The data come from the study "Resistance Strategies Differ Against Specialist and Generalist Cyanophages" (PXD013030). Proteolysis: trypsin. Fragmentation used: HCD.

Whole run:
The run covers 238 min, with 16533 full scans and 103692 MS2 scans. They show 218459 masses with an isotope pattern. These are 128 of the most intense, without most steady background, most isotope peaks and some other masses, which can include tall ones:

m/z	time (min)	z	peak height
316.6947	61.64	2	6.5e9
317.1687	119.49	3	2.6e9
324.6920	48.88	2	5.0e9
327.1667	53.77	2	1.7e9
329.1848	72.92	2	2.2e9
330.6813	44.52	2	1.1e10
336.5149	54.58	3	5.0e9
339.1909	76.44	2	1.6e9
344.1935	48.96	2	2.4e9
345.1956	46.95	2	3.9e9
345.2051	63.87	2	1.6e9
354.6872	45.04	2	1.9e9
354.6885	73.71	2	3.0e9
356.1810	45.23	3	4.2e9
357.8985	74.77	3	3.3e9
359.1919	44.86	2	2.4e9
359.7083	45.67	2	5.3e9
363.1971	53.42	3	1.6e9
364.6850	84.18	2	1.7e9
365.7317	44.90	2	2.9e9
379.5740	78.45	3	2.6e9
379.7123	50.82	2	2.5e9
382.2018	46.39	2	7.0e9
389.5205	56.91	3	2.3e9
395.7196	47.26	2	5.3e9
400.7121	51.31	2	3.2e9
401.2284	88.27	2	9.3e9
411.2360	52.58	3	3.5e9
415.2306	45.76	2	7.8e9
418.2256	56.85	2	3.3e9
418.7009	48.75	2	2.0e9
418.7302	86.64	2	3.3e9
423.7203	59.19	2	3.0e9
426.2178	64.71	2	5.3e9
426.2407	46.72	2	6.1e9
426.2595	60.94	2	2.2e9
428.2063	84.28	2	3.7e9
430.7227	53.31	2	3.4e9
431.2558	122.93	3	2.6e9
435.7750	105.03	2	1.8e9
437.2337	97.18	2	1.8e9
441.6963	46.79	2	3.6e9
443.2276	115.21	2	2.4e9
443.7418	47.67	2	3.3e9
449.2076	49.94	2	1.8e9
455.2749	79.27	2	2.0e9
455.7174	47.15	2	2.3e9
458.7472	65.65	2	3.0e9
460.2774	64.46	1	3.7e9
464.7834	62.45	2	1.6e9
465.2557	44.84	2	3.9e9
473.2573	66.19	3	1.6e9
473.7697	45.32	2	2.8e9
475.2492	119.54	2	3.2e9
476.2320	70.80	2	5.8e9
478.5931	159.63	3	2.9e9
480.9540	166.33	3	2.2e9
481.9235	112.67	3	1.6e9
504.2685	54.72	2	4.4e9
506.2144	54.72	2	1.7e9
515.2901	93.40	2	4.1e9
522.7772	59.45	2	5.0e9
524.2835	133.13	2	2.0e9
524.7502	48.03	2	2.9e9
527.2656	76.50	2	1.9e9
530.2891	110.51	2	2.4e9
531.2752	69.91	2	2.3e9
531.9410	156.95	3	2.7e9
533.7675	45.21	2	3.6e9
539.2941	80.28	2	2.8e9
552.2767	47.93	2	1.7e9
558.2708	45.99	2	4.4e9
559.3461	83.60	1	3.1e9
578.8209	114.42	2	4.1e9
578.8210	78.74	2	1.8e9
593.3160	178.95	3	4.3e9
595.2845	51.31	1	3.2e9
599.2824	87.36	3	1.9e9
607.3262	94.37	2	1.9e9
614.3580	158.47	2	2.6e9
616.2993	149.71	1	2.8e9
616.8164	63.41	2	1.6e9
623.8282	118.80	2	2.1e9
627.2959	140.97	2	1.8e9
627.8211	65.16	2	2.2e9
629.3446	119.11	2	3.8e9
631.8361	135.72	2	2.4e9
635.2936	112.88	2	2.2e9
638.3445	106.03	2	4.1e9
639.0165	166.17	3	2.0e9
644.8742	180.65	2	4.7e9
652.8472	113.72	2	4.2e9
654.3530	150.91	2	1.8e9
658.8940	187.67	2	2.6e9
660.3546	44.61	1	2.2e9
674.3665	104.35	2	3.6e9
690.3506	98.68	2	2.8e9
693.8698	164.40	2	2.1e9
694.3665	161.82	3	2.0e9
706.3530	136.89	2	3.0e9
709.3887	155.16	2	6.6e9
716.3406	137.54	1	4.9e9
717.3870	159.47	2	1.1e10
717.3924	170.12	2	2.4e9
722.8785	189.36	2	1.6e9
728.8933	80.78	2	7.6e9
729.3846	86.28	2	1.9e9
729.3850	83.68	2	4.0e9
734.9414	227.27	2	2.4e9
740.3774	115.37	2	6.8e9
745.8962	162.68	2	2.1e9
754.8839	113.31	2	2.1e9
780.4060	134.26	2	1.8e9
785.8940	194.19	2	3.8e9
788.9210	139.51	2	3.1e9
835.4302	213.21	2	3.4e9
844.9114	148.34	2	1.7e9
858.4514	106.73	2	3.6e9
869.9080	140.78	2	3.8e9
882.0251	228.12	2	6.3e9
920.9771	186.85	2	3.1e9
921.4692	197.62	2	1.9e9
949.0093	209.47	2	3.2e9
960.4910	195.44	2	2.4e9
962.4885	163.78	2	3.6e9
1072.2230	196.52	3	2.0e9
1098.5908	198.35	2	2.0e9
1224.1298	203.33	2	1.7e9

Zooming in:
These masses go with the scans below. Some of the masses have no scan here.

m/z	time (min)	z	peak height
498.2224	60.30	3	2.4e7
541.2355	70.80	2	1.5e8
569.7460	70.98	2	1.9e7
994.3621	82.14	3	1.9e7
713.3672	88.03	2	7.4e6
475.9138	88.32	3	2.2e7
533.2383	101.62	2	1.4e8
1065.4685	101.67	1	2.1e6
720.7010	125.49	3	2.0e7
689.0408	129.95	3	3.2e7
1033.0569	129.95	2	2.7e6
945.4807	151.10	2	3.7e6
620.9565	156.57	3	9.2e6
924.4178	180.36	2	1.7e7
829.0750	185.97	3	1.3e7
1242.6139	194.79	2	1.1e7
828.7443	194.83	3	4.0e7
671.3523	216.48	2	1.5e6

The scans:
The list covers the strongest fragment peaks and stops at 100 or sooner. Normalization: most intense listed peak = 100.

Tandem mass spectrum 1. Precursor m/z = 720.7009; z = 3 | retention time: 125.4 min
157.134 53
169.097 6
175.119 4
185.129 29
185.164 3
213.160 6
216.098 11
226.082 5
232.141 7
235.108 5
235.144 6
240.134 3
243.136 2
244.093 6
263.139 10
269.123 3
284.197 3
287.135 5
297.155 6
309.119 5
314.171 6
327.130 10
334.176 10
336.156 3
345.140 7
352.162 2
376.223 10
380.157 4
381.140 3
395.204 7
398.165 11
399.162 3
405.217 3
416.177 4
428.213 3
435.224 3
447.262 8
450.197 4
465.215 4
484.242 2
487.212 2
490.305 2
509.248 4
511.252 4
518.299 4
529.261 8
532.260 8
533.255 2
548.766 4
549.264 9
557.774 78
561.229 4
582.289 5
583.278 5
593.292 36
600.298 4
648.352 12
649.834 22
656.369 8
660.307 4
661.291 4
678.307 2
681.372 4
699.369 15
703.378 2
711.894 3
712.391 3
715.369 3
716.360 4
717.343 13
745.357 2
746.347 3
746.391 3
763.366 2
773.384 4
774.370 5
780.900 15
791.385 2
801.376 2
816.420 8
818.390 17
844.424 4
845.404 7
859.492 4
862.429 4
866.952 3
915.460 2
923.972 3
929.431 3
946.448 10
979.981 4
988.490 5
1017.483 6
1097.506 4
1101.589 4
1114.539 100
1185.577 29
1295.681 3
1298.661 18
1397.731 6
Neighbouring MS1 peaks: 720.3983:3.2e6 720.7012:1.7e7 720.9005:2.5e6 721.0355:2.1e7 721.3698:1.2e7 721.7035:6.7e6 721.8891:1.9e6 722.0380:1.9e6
Peptide: AIENTAYVLAPAQTGQHYGR
Confidence: very high, 99%
Peak labels: 157.134: a2, 169.097: internal AP, 175.119: y1, 185.129: b2, 185.164: internal VL-CO, 213.160: internal VL, 216.098: internal NT, 226.082: internal EN-H2O, 232.141: y2, 235.108: internal AY, 235.144: internal YV-CO, 240.134: internal APA, 243.136: internal IE, 244.093: internal EN, 263.139: internal YV, 269.123: internal NTA-H2O, 284.197: internal VLA, 287.135: internal NTA, 297.155: internal PAQ, 314.171: b3, 327.130: internal ENT-H2O, 334.176: internal AYV, 336.156: internal TAY, 345.140: internal ENT, 376.223: internal YVL, 395.204: y3, 416.177: internal ENTA, 428.213: b4, 435.224: internal TAYV, 447.262: internal AYVL, 450.197: internal NTAY, 465.215: y8-NH3²⁺, 509.248: y9²⁺, 511.252: b5-H2O, 529.261: b5, 532.260: y4, 548.766: y10-H2O²⁺, 549.264: y10-NH3²⁺, 557.774: y10²⁺, 582.289: b6-H2O, 583.278: b6-NH3, 593.292: y11²⁺, 600.298: b6, 649.834: y12²⁺, 699.369: y13²⁺, 717.343: y6, 745.357: b7-H2O, 763.366: b7, 780.900: y14²⁺, 816.420: y15²⁺, 818.390: y7, 844.424: b8-H2O, 845.404: b8-NH3, 862.429: b8, 915.460: y17-NH3²⁺, 923.972: y17²⁺, 929.431: y8-NH3, 946.448: y8, 979.981: y18-NH3²⁺, 988.490: y18²⁺, 1017.483: y9, 1097.506: y10-NH3, 1114.539: y10, 1185.577: y11, 1298.661: y12, 1397.731: y13

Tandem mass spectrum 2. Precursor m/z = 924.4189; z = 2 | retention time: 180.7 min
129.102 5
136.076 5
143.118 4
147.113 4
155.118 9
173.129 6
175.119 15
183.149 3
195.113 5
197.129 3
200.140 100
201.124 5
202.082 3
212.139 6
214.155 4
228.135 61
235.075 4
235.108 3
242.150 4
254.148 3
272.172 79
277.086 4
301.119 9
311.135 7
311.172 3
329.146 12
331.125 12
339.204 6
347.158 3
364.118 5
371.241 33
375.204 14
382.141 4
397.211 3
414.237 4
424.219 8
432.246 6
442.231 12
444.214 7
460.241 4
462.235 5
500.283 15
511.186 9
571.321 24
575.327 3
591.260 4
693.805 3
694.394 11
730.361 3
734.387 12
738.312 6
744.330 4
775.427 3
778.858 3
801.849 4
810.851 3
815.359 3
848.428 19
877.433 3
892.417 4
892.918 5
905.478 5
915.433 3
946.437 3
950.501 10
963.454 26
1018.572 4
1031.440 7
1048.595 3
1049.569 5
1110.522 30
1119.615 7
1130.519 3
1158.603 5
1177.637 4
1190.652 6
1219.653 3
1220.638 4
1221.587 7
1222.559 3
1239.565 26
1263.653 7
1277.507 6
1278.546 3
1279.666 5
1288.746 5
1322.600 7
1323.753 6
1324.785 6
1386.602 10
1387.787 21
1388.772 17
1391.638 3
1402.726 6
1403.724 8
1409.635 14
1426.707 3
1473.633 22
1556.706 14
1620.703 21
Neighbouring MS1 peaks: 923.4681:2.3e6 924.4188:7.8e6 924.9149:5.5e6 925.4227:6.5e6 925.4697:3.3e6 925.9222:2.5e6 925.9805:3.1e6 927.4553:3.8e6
Peptide: none found

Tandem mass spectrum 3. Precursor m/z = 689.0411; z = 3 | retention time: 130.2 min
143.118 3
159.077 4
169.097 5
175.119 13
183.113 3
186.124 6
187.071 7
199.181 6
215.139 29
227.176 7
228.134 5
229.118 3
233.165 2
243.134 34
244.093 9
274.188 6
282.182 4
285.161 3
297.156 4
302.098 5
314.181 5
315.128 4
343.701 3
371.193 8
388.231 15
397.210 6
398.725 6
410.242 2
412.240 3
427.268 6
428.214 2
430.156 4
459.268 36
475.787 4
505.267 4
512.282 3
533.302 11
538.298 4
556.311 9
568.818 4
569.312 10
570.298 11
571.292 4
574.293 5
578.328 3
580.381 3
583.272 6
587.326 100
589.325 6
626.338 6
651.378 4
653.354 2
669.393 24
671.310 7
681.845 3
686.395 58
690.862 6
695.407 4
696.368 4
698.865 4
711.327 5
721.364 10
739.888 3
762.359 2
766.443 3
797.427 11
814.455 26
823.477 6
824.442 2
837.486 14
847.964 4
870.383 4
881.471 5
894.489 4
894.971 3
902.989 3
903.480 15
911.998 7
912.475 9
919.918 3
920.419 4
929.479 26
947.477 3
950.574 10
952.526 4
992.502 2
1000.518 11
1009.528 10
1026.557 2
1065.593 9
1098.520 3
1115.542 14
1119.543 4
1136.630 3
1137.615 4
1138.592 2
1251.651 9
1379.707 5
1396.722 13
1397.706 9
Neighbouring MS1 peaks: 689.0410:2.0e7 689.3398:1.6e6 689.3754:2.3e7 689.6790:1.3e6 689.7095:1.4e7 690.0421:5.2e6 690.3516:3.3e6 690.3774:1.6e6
Peptide: IEQGKLPALDADQVQANVR
Confidence: very high, 99%
Peak labels: 159.077: internal DA-CO, 169.097: internal PA, 175.119: y1, 186.124: internal GK, 187.071: internal DA, 215.139: a2, 228.134: internal QV, 229.118: internal LD, 243.134: b2, 244.093: internal DQ, 274.188: y2, 282.182: internal LPA, 302.098: internal DAD, 314.181: internal QGK, 315.128: internal EQG, 343.701: y6²⁺, 371.193: b3, 388.231: y3, 397.210: internal PALD, 410.242: b8-H2O²⁺, 427.268: internal QGKL, 428.214: b4, 430.156: internal DADQ, 459.268: y4, 475.787: b9²⁺, 533.302: b10²⁺, 538.298: b5-H2O, 556.311: b5, 568.818: b11²⁺, 570.298: y5-NH3, 583.272: internal PALDAD, 587.326: y5, 626.338: b12²⁺, 651.378: b6-H2O, 669.393: b6, 681.845: b13-NH3²⁺, 686.395: y6, 698.865: y13²⁺, 739.888: b14²⁺, 766.443: b7, 797.427: y7-NH3, 814.455: y7, 837.486: b8, 847.964: y16²⁺, 902.989: y17-H2O²⁺, 903.480: y17-NH3²⁺, 911.998: y17²⁺, 929.479: y8, 950.574: b9, 1000.518: y9, 1065.593: b10, 1098.520: y10-NH3, 1115.542: y10, 1136.630: b11, 1251.651: b12, 1379.707: b13, 1396.722: y13

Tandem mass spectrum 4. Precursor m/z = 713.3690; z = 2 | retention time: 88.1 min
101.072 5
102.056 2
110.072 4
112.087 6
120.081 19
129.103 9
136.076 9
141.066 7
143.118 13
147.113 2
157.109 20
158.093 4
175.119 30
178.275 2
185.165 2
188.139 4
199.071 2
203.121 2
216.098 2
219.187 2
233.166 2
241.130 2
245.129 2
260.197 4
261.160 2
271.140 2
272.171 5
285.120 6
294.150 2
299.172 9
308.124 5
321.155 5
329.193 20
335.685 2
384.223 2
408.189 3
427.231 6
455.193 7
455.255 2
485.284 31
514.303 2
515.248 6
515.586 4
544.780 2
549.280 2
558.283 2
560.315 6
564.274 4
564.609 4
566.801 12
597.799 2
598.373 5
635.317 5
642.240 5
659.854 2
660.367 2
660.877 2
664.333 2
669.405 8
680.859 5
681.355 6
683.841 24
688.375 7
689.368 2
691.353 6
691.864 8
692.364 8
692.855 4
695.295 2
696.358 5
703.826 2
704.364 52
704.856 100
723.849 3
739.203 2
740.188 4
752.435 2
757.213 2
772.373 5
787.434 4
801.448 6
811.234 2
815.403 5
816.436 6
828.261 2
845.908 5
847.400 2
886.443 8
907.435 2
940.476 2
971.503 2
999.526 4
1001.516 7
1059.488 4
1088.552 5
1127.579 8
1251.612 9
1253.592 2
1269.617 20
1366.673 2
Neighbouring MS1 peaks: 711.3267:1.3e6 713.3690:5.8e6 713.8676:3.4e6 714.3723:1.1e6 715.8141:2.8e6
Peptide: RPLFNTSGQSYR
Confidence: very high, 98%
Peak labels: 101.072: imm(Q), 112.087: imm(R-NH3), 120.081: imm(F), 136.076: imm(Y), 157.109: y1-H2O, 158.093: y1-NH3, 175.119: y1, 216.098: internal NT, 233.166: internal LF-CO, 261.160: internal LF, 321.155: y2-NH3, 408.189: y3-NH3, 544.780: b10²⁺, 635.317: y11²⁺, 704.364: p-H2O²⁺, 704.856: p-NH3²⁺, 816.436: b7, 1001.516: b9, 1059.488: y9, 1088.552: b10, 1251.612: b11, 1269.617: y11

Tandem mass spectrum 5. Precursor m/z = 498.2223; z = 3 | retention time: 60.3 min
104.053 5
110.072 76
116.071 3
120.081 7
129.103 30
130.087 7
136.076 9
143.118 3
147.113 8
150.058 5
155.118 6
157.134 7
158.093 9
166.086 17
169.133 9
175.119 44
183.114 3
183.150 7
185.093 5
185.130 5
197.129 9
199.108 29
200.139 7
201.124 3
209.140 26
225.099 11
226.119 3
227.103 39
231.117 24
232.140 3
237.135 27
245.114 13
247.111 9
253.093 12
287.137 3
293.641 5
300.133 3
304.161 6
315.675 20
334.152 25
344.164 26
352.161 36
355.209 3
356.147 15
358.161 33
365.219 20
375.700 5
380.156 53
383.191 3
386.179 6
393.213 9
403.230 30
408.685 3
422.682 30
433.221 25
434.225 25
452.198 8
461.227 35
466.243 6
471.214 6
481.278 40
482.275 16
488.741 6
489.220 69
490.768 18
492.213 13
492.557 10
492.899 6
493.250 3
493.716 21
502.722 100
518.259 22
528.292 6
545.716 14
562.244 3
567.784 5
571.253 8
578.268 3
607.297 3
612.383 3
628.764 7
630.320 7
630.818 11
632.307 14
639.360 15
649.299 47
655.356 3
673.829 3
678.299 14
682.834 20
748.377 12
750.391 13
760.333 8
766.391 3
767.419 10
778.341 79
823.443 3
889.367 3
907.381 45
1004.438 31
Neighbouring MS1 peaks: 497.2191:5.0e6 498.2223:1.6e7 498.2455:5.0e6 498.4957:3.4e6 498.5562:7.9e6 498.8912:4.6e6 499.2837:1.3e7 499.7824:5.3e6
Peptide: HVDHPEEMDVER
Confidence: very high, 99%
Peak labels: 104.053: imm(M), 110.072: imm(H), 158.093: y1-NH3, 175.119: y1, 199.108: internal PE-CO, 209.140: a2, 225.099: internal DH-CO, 227.103: internal PE, 237.135: b2, 245.114: b4²⁺, 253.093: internal DH, 287.137: y2-NH3, 293.641: b5²⁺, 304.161: y2, 334.152: b3-H2O, 352.161: b3, 356.147: internal PEE, 358.161: b6²⁺, 403.230: y3, 422.682: b7²⁺, 461.227: a4, 471.214: b4-H2O, 489.220: b4, 492.213: p-H2O³⁺, 493.716: y8-H2O²⁺, 502.722: y8²⁺, 518.259: y4, 545.716: b9²⁺, 562.244: y9-H2O²⁺, 571.253: y9²⁺, 628.764: y10²⁺, 649.299: y5, 678.299: y11²⁺, 760.333: y6-H2O, 778.341: y6, 889.367: y7-H2O, 907.381: y7, 1004.438: y8

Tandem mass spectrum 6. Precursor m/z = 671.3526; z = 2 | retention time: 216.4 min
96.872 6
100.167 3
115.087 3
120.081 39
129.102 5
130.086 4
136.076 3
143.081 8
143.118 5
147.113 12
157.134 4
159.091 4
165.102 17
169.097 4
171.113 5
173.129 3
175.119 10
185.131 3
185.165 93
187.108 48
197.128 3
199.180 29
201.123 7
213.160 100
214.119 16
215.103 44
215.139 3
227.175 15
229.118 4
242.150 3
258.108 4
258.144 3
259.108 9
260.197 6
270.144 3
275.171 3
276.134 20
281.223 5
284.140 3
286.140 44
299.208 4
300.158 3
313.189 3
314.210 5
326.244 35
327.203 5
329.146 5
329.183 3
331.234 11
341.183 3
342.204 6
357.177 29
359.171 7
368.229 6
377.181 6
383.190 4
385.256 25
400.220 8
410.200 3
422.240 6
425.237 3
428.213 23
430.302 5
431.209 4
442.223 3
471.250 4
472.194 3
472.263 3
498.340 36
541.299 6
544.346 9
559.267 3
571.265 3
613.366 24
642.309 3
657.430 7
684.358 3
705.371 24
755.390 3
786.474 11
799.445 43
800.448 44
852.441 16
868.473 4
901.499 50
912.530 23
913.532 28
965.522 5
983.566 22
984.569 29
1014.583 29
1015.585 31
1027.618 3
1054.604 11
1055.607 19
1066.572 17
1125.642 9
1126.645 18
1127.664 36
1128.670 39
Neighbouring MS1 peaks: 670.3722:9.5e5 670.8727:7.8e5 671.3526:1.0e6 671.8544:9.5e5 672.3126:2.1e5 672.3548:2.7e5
Peptide: FQTIFPWFQK
Confidence: high, 90%
Peak labels: 120.081: imm(F), 129.102: y1-H2O, 130.086: y1-NH3, 147.113: y1, 159.091: imm(W), 258.144: y2-NH3, 259.108: b2-NH3, 275.171: y2, 276.134: b2, 359.171: b3-H2O, 377.181: b3, 422.240: y3, 705.371: y5, 852.441: y6, 965.522: y7, 1066.572: y8

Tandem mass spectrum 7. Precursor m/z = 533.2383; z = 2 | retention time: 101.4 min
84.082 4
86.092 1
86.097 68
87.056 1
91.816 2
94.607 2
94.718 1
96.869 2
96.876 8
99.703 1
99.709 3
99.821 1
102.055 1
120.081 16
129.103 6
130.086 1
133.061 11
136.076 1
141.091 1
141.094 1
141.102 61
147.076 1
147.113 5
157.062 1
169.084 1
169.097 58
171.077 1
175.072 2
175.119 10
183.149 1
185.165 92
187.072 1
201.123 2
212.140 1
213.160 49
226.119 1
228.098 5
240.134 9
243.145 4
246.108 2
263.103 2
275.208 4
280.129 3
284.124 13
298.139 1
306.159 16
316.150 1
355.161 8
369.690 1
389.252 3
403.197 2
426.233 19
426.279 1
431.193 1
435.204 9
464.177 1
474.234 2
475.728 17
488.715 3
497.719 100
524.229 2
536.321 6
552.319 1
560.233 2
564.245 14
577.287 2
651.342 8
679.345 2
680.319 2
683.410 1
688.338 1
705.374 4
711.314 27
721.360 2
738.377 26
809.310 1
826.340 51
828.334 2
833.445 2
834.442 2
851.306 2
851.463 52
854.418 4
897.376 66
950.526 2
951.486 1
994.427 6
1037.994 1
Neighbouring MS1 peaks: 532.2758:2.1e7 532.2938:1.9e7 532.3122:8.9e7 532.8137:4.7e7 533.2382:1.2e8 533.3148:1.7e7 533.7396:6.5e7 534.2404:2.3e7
Peptide: APADFEEMR
Confidence: very high, 99%
Peak labels: 102.055: imm(E), 120.081: imm(F), 141.102: a2, 169.097: b2, 175.119: y1, 187.072: internal AD, 212.140: a3, 240.134: b3, 263.103: internal DF, 284.124: internal PAD, 306.159: y2, 355.161: b4, 431.193: internal PADF, 435.204: y3, 488.715: y8-H2O²⁺, 497.719: y8²⁺, 524.229: p-H2O²⁺, 560.233: internal PADFE, 564.245: y4, 711.314: y5, 809.310: y6-NH3, 826.340: y6, 897.376: y7, 994.427: y8
Likely co-fragmented peptide: LVLSDFNKK, 2+, precursor 532.31. Ions: 147.113: y1, 213.160: b2, 275.208: y2, 389.252: y3, 536.321: y4, 651.342: y5, 738.377: y6, 851.463: y7, 950.526: y8

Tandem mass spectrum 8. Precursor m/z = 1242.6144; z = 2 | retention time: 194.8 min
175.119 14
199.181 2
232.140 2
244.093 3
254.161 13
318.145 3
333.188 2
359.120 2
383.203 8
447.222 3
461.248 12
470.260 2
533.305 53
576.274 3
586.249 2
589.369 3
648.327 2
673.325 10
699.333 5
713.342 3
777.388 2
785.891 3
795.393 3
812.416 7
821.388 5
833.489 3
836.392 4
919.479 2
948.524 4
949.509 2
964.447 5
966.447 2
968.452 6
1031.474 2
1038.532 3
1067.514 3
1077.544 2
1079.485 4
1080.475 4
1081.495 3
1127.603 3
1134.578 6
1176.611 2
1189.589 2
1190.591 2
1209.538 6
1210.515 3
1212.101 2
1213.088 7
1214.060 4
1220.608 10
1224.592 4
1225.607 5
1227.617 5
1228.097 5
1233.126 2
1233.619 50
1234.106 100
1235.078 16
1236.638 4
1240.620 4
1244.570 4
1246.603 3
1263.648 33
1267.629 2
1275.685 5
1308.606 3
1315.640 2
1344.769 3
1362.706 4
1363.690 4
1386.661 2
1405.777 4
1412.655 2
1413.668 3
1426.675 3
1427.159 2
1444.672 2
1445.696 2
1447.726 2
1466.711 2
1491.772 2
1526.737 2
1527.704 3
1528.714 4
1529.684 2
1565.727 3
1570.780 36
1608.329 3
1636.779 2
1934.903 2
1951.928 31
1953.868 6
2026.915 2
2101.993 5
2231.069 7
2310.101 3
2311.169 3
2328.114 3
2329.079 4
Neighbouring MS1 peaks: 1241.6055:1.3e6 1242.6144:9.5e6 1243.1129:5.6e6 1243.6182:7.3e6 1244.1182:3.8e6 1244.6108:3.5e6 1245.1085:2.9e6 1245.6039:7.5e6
Peptide: RPESYWFNEVGTVASIDTSGIR
Confidence: very high, 99%
Peak labels: 175.119: y1, 244.093: internal NE, 254.161: b2, 383.203: b3, 533.305: y5, 648.327: y6, 919.479: y9, 966.447: b7, 1080.475: b8, 1176.611: y12, 1209.538: b9, 1233.619: p-H2O²⁺, 1234.106: p-NH3²⁺, 1275.685: y13, 1308.606: b10, 1565.727: b13, 1636.779: b14, 1934.903: b17-NH3, 1951.928: b17, 2101.993: y19, 2231.069: y20, 2310.101: b21, 2328.114: y21

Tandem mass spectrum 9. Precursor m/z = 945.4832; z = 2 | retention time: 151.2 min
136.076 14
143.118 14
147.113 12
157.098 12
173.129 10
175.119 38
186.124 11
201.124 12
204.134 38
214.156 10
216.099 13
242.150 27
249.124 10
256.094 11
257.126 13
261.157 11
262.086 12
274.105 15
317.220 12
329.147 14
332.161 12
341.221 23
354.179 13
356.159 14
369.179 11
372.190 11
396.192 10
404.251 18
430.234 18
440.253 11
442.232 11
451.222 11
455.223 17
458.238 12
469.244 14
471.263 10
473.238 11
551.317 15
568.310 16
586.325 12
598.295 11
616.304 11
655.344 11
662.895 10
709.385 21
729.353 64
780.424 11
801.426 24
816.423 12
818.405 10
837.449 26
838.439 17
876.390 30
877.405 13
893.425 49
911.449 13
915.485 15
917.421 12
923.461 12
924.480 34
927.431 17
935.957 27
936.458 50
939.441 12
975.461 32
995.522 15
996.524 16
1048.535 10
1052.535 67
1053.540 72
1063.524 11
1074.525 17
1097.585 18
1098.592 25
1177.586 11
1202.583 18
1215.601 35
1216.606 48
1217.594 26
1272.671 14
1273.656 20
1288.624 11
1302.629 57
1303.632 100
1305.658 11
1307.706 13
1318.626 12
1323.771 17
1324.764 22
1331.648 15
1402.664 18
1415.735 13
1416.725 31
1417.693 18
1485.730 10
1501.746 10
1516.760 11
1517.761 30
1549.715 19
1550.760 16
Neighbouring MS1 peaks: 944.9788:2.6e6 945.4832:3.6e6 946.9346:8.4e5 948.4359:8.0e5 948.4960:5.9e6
Peptide: QLVFAEQVVM[+15.9949]PSSPADR
Confidence: high, 85%
Peak labels: 175.119: y1, 214.156: a2, 242.150: b2, 329.147: internal AEQ, 341.221: b3, 369.179: internal PSSP, 458.238: y4, 471.263: b4-NH3, 729.353: y7, 816.423: b7, 876.390: y8, 915.485: b8, 936.458: p-H2O²⁺, 975.461: y9, 1074.525: y10, 1202.583: y11, 1331.648: y12, 1402.664: y13, 1485.730: y14-CH4SO, 1549.715: y14
Likely co-fragmented peptide: VGSQTLSYGASGAGTFSLGK, 2+, precursor 944.48. Ions: 147.113: y1, 157.098: b2, 204.134: y2, 317.220: y3, 372.190: b4, 404.251: y4, 473.238: b5, 551.317: y5, 709.385: y7, 780.424: y8, 837.449: y9, 924.480: y10, 995.522: y11, 1052.535: y12, 1215.601: y13, 1302.629: y14, 1516.760: y16

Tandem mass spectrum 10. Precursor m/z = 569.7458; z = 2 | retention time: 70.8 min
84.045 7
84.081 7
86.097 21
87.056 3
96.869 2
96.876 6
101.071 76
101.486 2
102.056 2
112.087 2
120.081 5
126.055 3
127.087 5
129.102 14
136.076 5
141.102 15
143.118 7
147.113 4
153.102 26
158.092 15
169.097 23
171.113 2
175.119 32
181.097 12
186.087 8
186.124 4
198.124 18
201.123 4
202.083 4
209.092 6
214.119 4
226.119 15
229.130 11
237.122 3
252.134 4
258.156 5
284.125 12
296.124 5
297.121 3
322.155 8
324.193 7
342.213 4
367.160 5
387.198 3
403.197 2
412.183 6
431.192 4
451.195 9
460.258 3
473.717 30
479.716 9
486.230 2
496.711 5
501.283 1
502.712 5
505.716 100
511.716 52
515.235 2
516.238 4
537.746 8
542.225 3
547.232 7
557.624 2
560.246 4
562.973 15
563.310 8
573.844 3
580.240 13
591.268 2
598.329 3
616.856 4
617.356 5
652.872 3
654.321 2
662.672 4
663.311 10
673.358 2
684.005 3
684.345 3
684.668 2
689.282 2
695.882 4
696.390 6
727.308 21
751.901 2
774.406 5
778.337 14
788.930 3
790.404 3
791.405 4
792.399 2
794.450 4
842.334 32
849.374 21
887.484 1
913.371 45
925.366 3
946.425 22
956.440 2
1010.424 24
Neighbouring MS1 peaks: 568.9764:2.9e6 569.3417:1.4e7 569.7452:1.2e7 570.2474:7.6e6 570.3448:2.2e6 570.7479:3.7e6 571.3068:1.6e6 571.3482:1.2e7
Peptide: [+57.0215]-APADFEEM[+15.9949]R
Confidence: moderate, 75%
Peak labels: 84.045: imm(E-H2O), 101.071: a1, 102.056: imm(E), 112.087: imm(R-NH3), 120.081: imm(F), 141.102: internal PA-CO, 158.092: y1-NH3, 169.097: internal PA, 175.119: y1, 198.124: a2, 226.119: b2, 258.156: y2-CH4SO, 284.125: internal PAD, 322.155: y2, 387.198: y3-CH4SO, 412.183: b4, 431.192: internal PADF, 451.195: y3, 473.717: y8-CH4SO²⁺, 496.711: y8-H2O²⁺, 505.716: y8²⁺, 516.238: y4-CH4SO, 537.746: p-CH4SO²⁺, 580.240: y4, 663.311: y5-CH4SO, 689.282: internal PADFEE, 727.308: y5, 778.337: y6-CH4SO, 842.334: y6, 849.374: y7-CH4SO, 913.371: y7, 946.425: y8-CH4SO, 1010.424: y8

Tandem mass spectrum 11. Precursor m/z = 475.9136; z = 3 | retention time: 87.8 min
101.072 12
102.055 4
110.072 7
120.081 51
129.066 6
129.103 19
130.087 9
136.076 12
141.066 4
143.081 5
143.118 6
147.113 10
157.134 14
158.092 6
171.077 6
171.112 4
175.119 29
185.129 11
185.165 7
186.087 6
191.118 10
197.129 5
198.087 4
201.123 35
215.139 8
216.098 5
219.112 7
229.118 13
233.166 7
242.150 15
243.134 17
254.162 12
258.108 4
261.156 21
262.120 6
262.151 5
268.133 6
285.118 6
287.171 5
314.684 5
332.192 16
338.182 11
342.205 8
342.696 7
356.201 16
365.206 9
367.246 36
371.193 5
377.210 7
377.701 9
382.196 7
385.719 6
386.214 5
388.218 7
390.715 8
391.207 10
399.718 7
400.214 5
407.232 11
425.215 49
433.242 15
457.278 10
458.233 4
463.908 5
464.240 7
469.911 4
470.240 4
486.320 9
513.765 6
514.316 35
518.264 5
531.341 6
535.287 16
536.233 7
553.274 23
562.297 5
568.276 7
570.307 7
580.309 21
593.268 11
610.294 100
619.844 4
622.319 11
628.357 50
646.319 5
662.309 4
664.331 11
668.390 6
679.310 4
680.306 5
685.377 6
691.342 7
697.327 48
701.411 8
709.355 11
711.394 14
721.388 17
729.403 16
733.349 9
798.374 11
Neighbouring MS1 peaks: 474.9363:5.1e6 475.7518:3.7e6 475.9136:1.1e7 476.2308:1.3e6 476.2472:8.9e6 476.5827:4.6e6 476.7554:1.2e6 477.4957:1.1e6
Peptide: RPLFNTSGQSYR
Confidence: very high, 99%
Peak labels: 101.072: imm(Q), 120.081: imm(F), 136.076: imm(Y), 158.092: y1-NH3, 175.119: y1, 186.087: internal GQ, 198.087: internal NT-H2O, 216.098: internal NT, 254.162: b2, 262.120: internal FN, 268.133: y4-H2O²⁺, 314.684: b5²⁺, 338.182: y2, 356.201: b6-H2O²⁺, 365.206: b6²⁺, 367.246: b3, 399.718: b7-H2O²⁺, 425.215: y3, 469.911: p-H2O³⁺, 470.240: p-NH3³⁺, 486.320: a4, 514.316: b4, 553.274: y4, 593.268: y5-NH3, 610.294: y5, 628.357: b5, 679.310: y6-H2O, 680.306: y6-NH3, 697.327: y6, 701.411: a6, 711.394: b6-H2O, 729.403: b6, 798.374: y7

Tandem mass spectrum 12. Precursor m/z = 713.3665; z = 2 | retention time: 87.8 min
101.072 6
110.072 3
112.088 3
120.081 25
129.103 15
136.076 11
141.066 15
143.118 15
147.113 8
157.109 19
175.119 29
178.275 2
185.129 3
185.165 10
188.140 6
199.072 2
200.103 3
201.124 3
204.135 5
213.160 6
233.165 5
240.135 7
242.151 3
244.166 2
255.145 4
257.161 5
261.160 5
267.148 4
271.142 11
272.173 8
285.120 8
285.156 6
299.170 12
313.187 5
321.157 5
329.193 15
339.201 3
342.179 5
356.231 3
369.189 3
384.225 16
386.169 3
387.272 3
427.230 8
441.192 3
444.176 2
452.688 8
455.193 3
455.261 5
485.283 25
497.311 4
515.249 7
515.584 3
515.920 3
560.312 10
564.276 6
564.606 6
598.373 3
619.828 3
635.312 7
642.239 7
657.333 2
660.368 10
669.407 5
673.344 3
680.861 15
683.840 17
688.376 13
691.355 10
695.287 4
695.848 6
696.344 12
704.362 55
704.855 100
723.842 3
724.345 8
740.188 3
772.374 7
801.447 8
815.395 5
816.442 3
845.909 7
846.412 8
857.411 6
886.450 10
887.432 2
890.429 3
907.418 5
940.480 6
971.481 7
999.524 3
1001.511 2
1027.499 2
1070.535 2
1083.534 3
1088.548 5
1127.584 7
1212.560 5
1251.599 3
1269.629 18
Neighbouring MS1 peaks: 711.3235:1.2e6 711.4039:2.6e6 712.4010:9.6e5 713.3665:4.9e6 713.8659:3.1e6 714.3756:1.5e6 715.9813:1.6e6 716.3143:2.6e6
Same precursor as scan 4 and at about the same time. The peaks in common include that scan's b7, b9, b10, b11, y1, y11 and y11²⁺.
Peptide: RPLFNTSGQSYR
Confidence: high, 90%
Peak labels: 101.072: imm(Q), 112.088: imm(R-NH3), 120.081: imm(F), 136.076: imm(Y), 157.109: y1-H2O, 175.119: y1, 321.157: y2-NH3, 635.312: y11²⁺, 704.362: p-H2O²⁺, 704.855: p-NH3²⁺, 816.442: b7, 1001.511: b9, 1070.535: b10-H2O, 1088.548: b10, 1251.599: b11, 1269.629: y11

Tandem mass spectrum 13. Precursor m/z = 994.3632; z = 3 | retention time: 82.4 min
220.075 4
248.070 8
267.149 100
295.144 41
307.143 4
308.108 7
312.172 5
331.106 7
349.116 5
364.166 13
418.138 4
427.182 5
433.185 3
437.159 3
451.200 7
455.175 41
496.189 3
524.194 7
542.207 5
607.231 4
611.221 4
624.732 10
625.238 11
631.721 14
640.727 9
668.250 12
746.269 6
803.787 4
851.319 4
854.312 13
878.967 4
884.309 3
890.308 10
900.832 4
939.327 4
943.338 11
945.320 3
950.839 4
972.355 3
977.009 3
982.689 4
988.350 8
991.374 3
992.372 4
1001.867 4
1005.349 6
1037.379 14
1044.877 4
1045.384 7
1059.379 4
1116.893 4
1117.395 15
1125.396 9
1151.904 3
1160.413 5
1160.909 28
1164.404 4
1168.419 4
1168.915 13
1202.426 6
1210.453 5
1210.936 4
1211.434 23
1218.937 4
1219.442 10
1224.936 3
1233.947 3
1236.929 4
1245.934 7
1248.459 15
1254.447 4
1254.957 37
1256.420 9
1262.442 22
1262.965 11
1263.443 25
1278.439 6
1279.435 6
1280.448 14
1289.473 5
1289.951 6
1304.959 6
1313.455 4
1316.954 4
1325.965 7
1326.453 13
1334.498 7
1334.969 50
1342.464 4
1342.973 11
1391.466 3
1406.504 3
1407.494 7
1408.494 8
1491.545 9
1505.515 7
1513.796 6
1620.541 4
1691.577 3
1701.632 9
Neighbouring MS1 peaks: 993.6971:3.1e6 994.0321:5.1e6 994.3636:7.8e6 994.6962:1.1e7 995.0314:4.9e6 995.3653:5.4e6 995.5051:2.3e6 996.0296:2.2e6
Peptide: no reliable match

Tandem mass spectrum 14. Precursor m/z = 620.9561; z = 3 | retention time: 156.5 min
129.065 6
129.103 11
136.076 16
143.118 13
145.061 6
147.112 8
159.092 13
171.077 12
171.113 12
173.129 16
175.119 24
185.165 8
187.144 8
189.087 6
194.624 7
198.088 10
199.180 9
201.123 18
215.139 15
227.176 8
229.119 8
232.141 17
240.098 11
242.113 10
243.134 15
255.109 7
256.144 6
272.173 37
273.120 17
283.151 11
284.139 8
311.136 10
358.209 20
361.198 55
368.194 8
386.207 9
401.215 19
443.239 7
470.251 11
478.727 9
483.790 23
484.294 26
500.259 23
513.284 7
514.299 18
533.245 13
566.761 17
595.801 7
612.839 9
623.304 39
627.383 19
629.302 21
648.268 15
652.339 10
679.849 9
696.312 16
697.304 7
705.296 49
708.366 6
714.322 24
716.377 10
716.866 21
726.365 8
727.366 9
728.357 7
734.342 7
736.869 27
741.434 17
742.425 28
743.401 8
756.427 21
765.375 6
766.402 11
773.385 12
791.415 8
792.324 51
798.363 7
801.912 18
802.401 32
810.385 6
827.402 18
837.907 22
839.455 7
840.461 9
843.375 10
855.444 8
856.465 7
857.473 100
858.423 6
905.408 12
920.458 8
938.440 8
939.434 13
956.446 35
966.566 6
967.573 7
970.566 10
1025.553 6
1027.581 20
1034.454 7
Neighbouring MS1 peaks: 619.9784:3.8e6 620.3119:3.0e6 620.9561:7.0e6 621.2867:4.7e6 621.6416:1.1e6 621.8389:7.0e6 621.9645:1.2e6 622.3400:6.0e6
Peptide: QFHDSVLELSGN[+0.9840]GDWR
Confidence: very high, 99%
Peak labels: 159.092: imm(W), 175.119: y1, 361.198: y2, 478.727: b8²⁺, 533.245: y4, 648.268: y5, 696.312: b6-H2O, 705.296: y6, 714.322: b6, 792.324: y7, 810.385: b7-NH3, 827.402: b7, 905.408: y8, 938.440: b8-H2O, 956.446: b8, 1034.454: y9

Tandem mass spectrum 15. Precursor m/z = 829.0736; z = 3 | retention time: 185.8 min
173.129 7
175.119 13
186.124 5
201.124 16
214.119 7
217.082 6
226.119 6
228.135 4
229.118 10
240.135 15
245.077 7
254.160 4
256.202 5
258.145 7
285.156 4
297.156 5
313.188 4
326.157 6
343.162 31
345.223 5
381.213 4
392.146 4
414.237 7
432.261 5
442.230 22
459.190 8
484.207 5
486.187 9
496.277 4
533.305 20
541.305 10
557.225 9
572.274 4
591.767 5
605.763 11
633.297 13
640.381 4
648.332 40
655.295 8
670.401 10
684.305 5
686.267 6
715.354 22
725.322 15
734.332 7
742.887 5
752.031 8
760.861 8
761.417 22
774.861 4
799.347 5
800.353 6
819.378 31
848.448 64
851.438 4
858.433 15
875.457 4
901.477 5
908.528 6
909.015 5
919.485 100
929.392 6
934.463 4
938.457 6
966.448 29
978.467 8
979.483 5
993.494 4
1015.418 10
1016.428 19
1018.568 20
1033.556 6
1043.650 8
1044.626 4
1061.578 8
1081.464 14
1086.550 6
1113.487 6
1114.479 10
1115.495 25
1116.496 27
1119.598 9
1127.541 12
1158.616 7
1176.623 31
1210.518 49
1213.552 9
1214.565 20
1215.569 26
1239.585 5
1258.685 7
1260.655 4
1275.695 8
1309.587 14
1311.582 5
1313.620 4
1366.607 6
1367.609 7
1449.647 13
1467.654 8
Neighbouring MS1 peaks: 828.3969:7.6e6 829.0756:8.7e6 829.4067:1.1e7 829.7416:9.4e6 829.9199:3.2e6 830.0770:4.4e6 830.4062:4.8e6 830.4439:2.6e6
Compared with scan 8, this peptide measures about 0.98 Da heavier. The peaks in common include that scan's b2, b7, y1, y5, y6, y9, y12 and y13. Shifted by that mass: that scan's b9 to 1210.518, b10 to 1309.587.
Peptide: RPESYWFN[+0.9840]EVGTVASIDTSGIR
Confidence: very high, 99%
Peak labels: 173.129: internal TV-CO, 175.119: y1, 201.124: internal TV, 217.082: internal ES, 229.118: internal EV, 240.135: internal VGT-H2O, 245.077: internal N[+0.9840]E, 254.160: b2, 258.145: internal VGT, 345.223: y3, 381.213: y7²⁺, 392.146: internal FN[+0.9840]E, 432.261: y4, 533.305: y5, 605.763: b9²⁺, 633.297: b5, 648.332: y6, 655.295: b10²⁺, 725.322: b12-H2O²⁺, 734.332: b12²⁺, 761.417: y7, 774.861: b13-H2O²⁺, 819.378: b6, 848.448: y8, 901.477: y9-H2O, 919.485: y9, 938.457: a7, 966.448: b7, 1119.598: y11, 1158.616: y12-H2O, 1176.623: y12, 1210.518: b9, 1275.695: y13, 1309.587: b10, 1366.607: b11, 1367.609: b11 M+1, 1449.647: b12-H2O, 1467.654: b12

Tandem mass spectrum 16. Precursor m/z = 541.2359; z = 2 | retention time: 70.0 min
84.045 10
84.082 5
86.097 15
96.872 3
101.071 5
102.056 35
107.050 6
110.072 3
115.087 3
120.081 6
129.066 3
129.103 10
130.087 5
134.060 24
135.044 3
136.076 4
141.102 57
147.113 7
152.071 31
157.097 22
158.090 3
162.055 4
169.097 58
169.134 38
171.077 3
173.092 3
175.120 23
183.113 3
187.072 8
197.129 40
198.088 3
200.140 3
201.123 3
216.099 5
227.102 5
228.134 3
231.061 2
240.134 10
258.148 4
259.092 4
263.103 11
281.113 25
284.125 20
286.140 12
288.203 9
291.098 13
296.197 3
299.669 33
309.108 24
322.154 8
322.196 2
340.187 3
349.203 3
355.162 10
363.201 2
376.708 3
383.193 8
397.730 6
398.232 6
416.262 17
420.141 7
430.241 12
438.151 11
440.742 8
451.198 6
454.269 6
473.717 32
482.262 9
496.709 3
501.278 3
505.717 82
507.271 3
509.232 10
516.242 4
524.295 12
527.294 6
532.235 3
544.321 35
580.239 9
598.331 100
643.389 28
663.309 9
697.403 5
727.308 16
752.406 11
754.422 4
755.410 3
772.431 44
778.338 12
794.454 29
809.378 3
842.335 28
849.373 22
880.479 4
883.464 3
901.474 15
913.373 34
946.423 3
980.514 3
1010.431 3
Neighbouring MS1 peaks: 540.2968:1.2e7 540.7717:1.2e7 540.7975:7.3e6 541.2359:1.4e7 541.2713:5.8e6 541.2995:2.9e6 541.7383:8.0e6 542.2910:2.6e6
Compared with scan 7, this peptide measures about 16.00 Da heavier. The peaks in common include scan 7's b2, b3, b4 and y1. Shifted by that mass: scan 7's y2 to 322.154, y3 to 451.198, y4 to 580.239, y5 to 727.308, y6 to 842.335.
Peptide: APADFEEM[+15.9949]R
Confidence: very high, 99%
Peak labels: 84.045: imm(E-H2O), 102.056: imm(E), 120.081: imm(F), 141.102: a2, 158.090: y1-NH3, 169.097: b2, 175.120: y1, 240.134: b3, 284.125: internal PAD, 322.154: y2, 355.162: b4, 451.198: y3, 473.717: y8-CH4SO²⁺, 496.709: y8-H2O²⁺, 505.717: y8²⁺, 509.232: p-CH4SO²⁺, 516.242: y4-CH4SO, 532.235: p-H2O²⁺, 580.239: y4, 663.309: y5-CH4SO, 727.308: y5, 778.338: y6-CH4SO, 842.335: y6, 849.373: y7-CH4SO, 913.373: y7, 946.423: y8-CH4SO, 1010.431: y8
Likely co-fragmented peptide: VGEPVPAPASR, 2+, precursor 540.30. Ions: 157.097: b2, 286.140: b3, 383.193: b4, 430.241: y4, 482.262: b5, 501.278: y5, 598.331: y6, 697.403: y7, 794.454: y8, 980.514: y10

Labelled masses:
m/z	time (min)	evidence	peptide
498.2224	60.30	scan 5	HVDHPEEMDVER
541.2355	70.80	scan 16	APADFEEM[+15.9949]R
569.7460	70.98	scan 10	[+57.0215]-APADFEEM[+15.9949]R (uncertain)
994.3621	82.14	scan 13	unknown
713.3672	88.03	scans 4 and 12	RPLFNTSGQSYR
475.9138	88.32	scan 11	RPLFNTSGQSYR
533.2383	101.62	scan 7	APADFEEMR
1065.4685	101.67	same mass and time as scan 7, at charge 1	APADFEEMR
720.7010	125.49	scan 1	AIENTAYVLAPAQTGQHYGR
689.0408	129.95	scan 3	IEQGKLPALDADQVQANVR
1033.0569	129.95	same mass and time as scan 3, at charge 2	IEQGKLPALDADQVQANVR
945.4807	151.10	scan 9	QLVFAEQVVM[+15.9949]PSSPADR
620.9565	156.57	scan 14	QFHDSVLELSGN[+0.9840]GDWR
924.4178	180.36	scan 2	unknown
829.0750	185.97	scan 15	RPESYWFN[+0.9840]EVGTVASIDTSGIR
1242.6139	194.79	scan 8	RPESYWFNEVGTVASIDTSGIR
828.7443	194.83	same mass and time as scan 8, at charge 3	RPESYWFNEVGTVASIDTSGIR
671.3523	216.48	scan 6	FQTIFPWFQK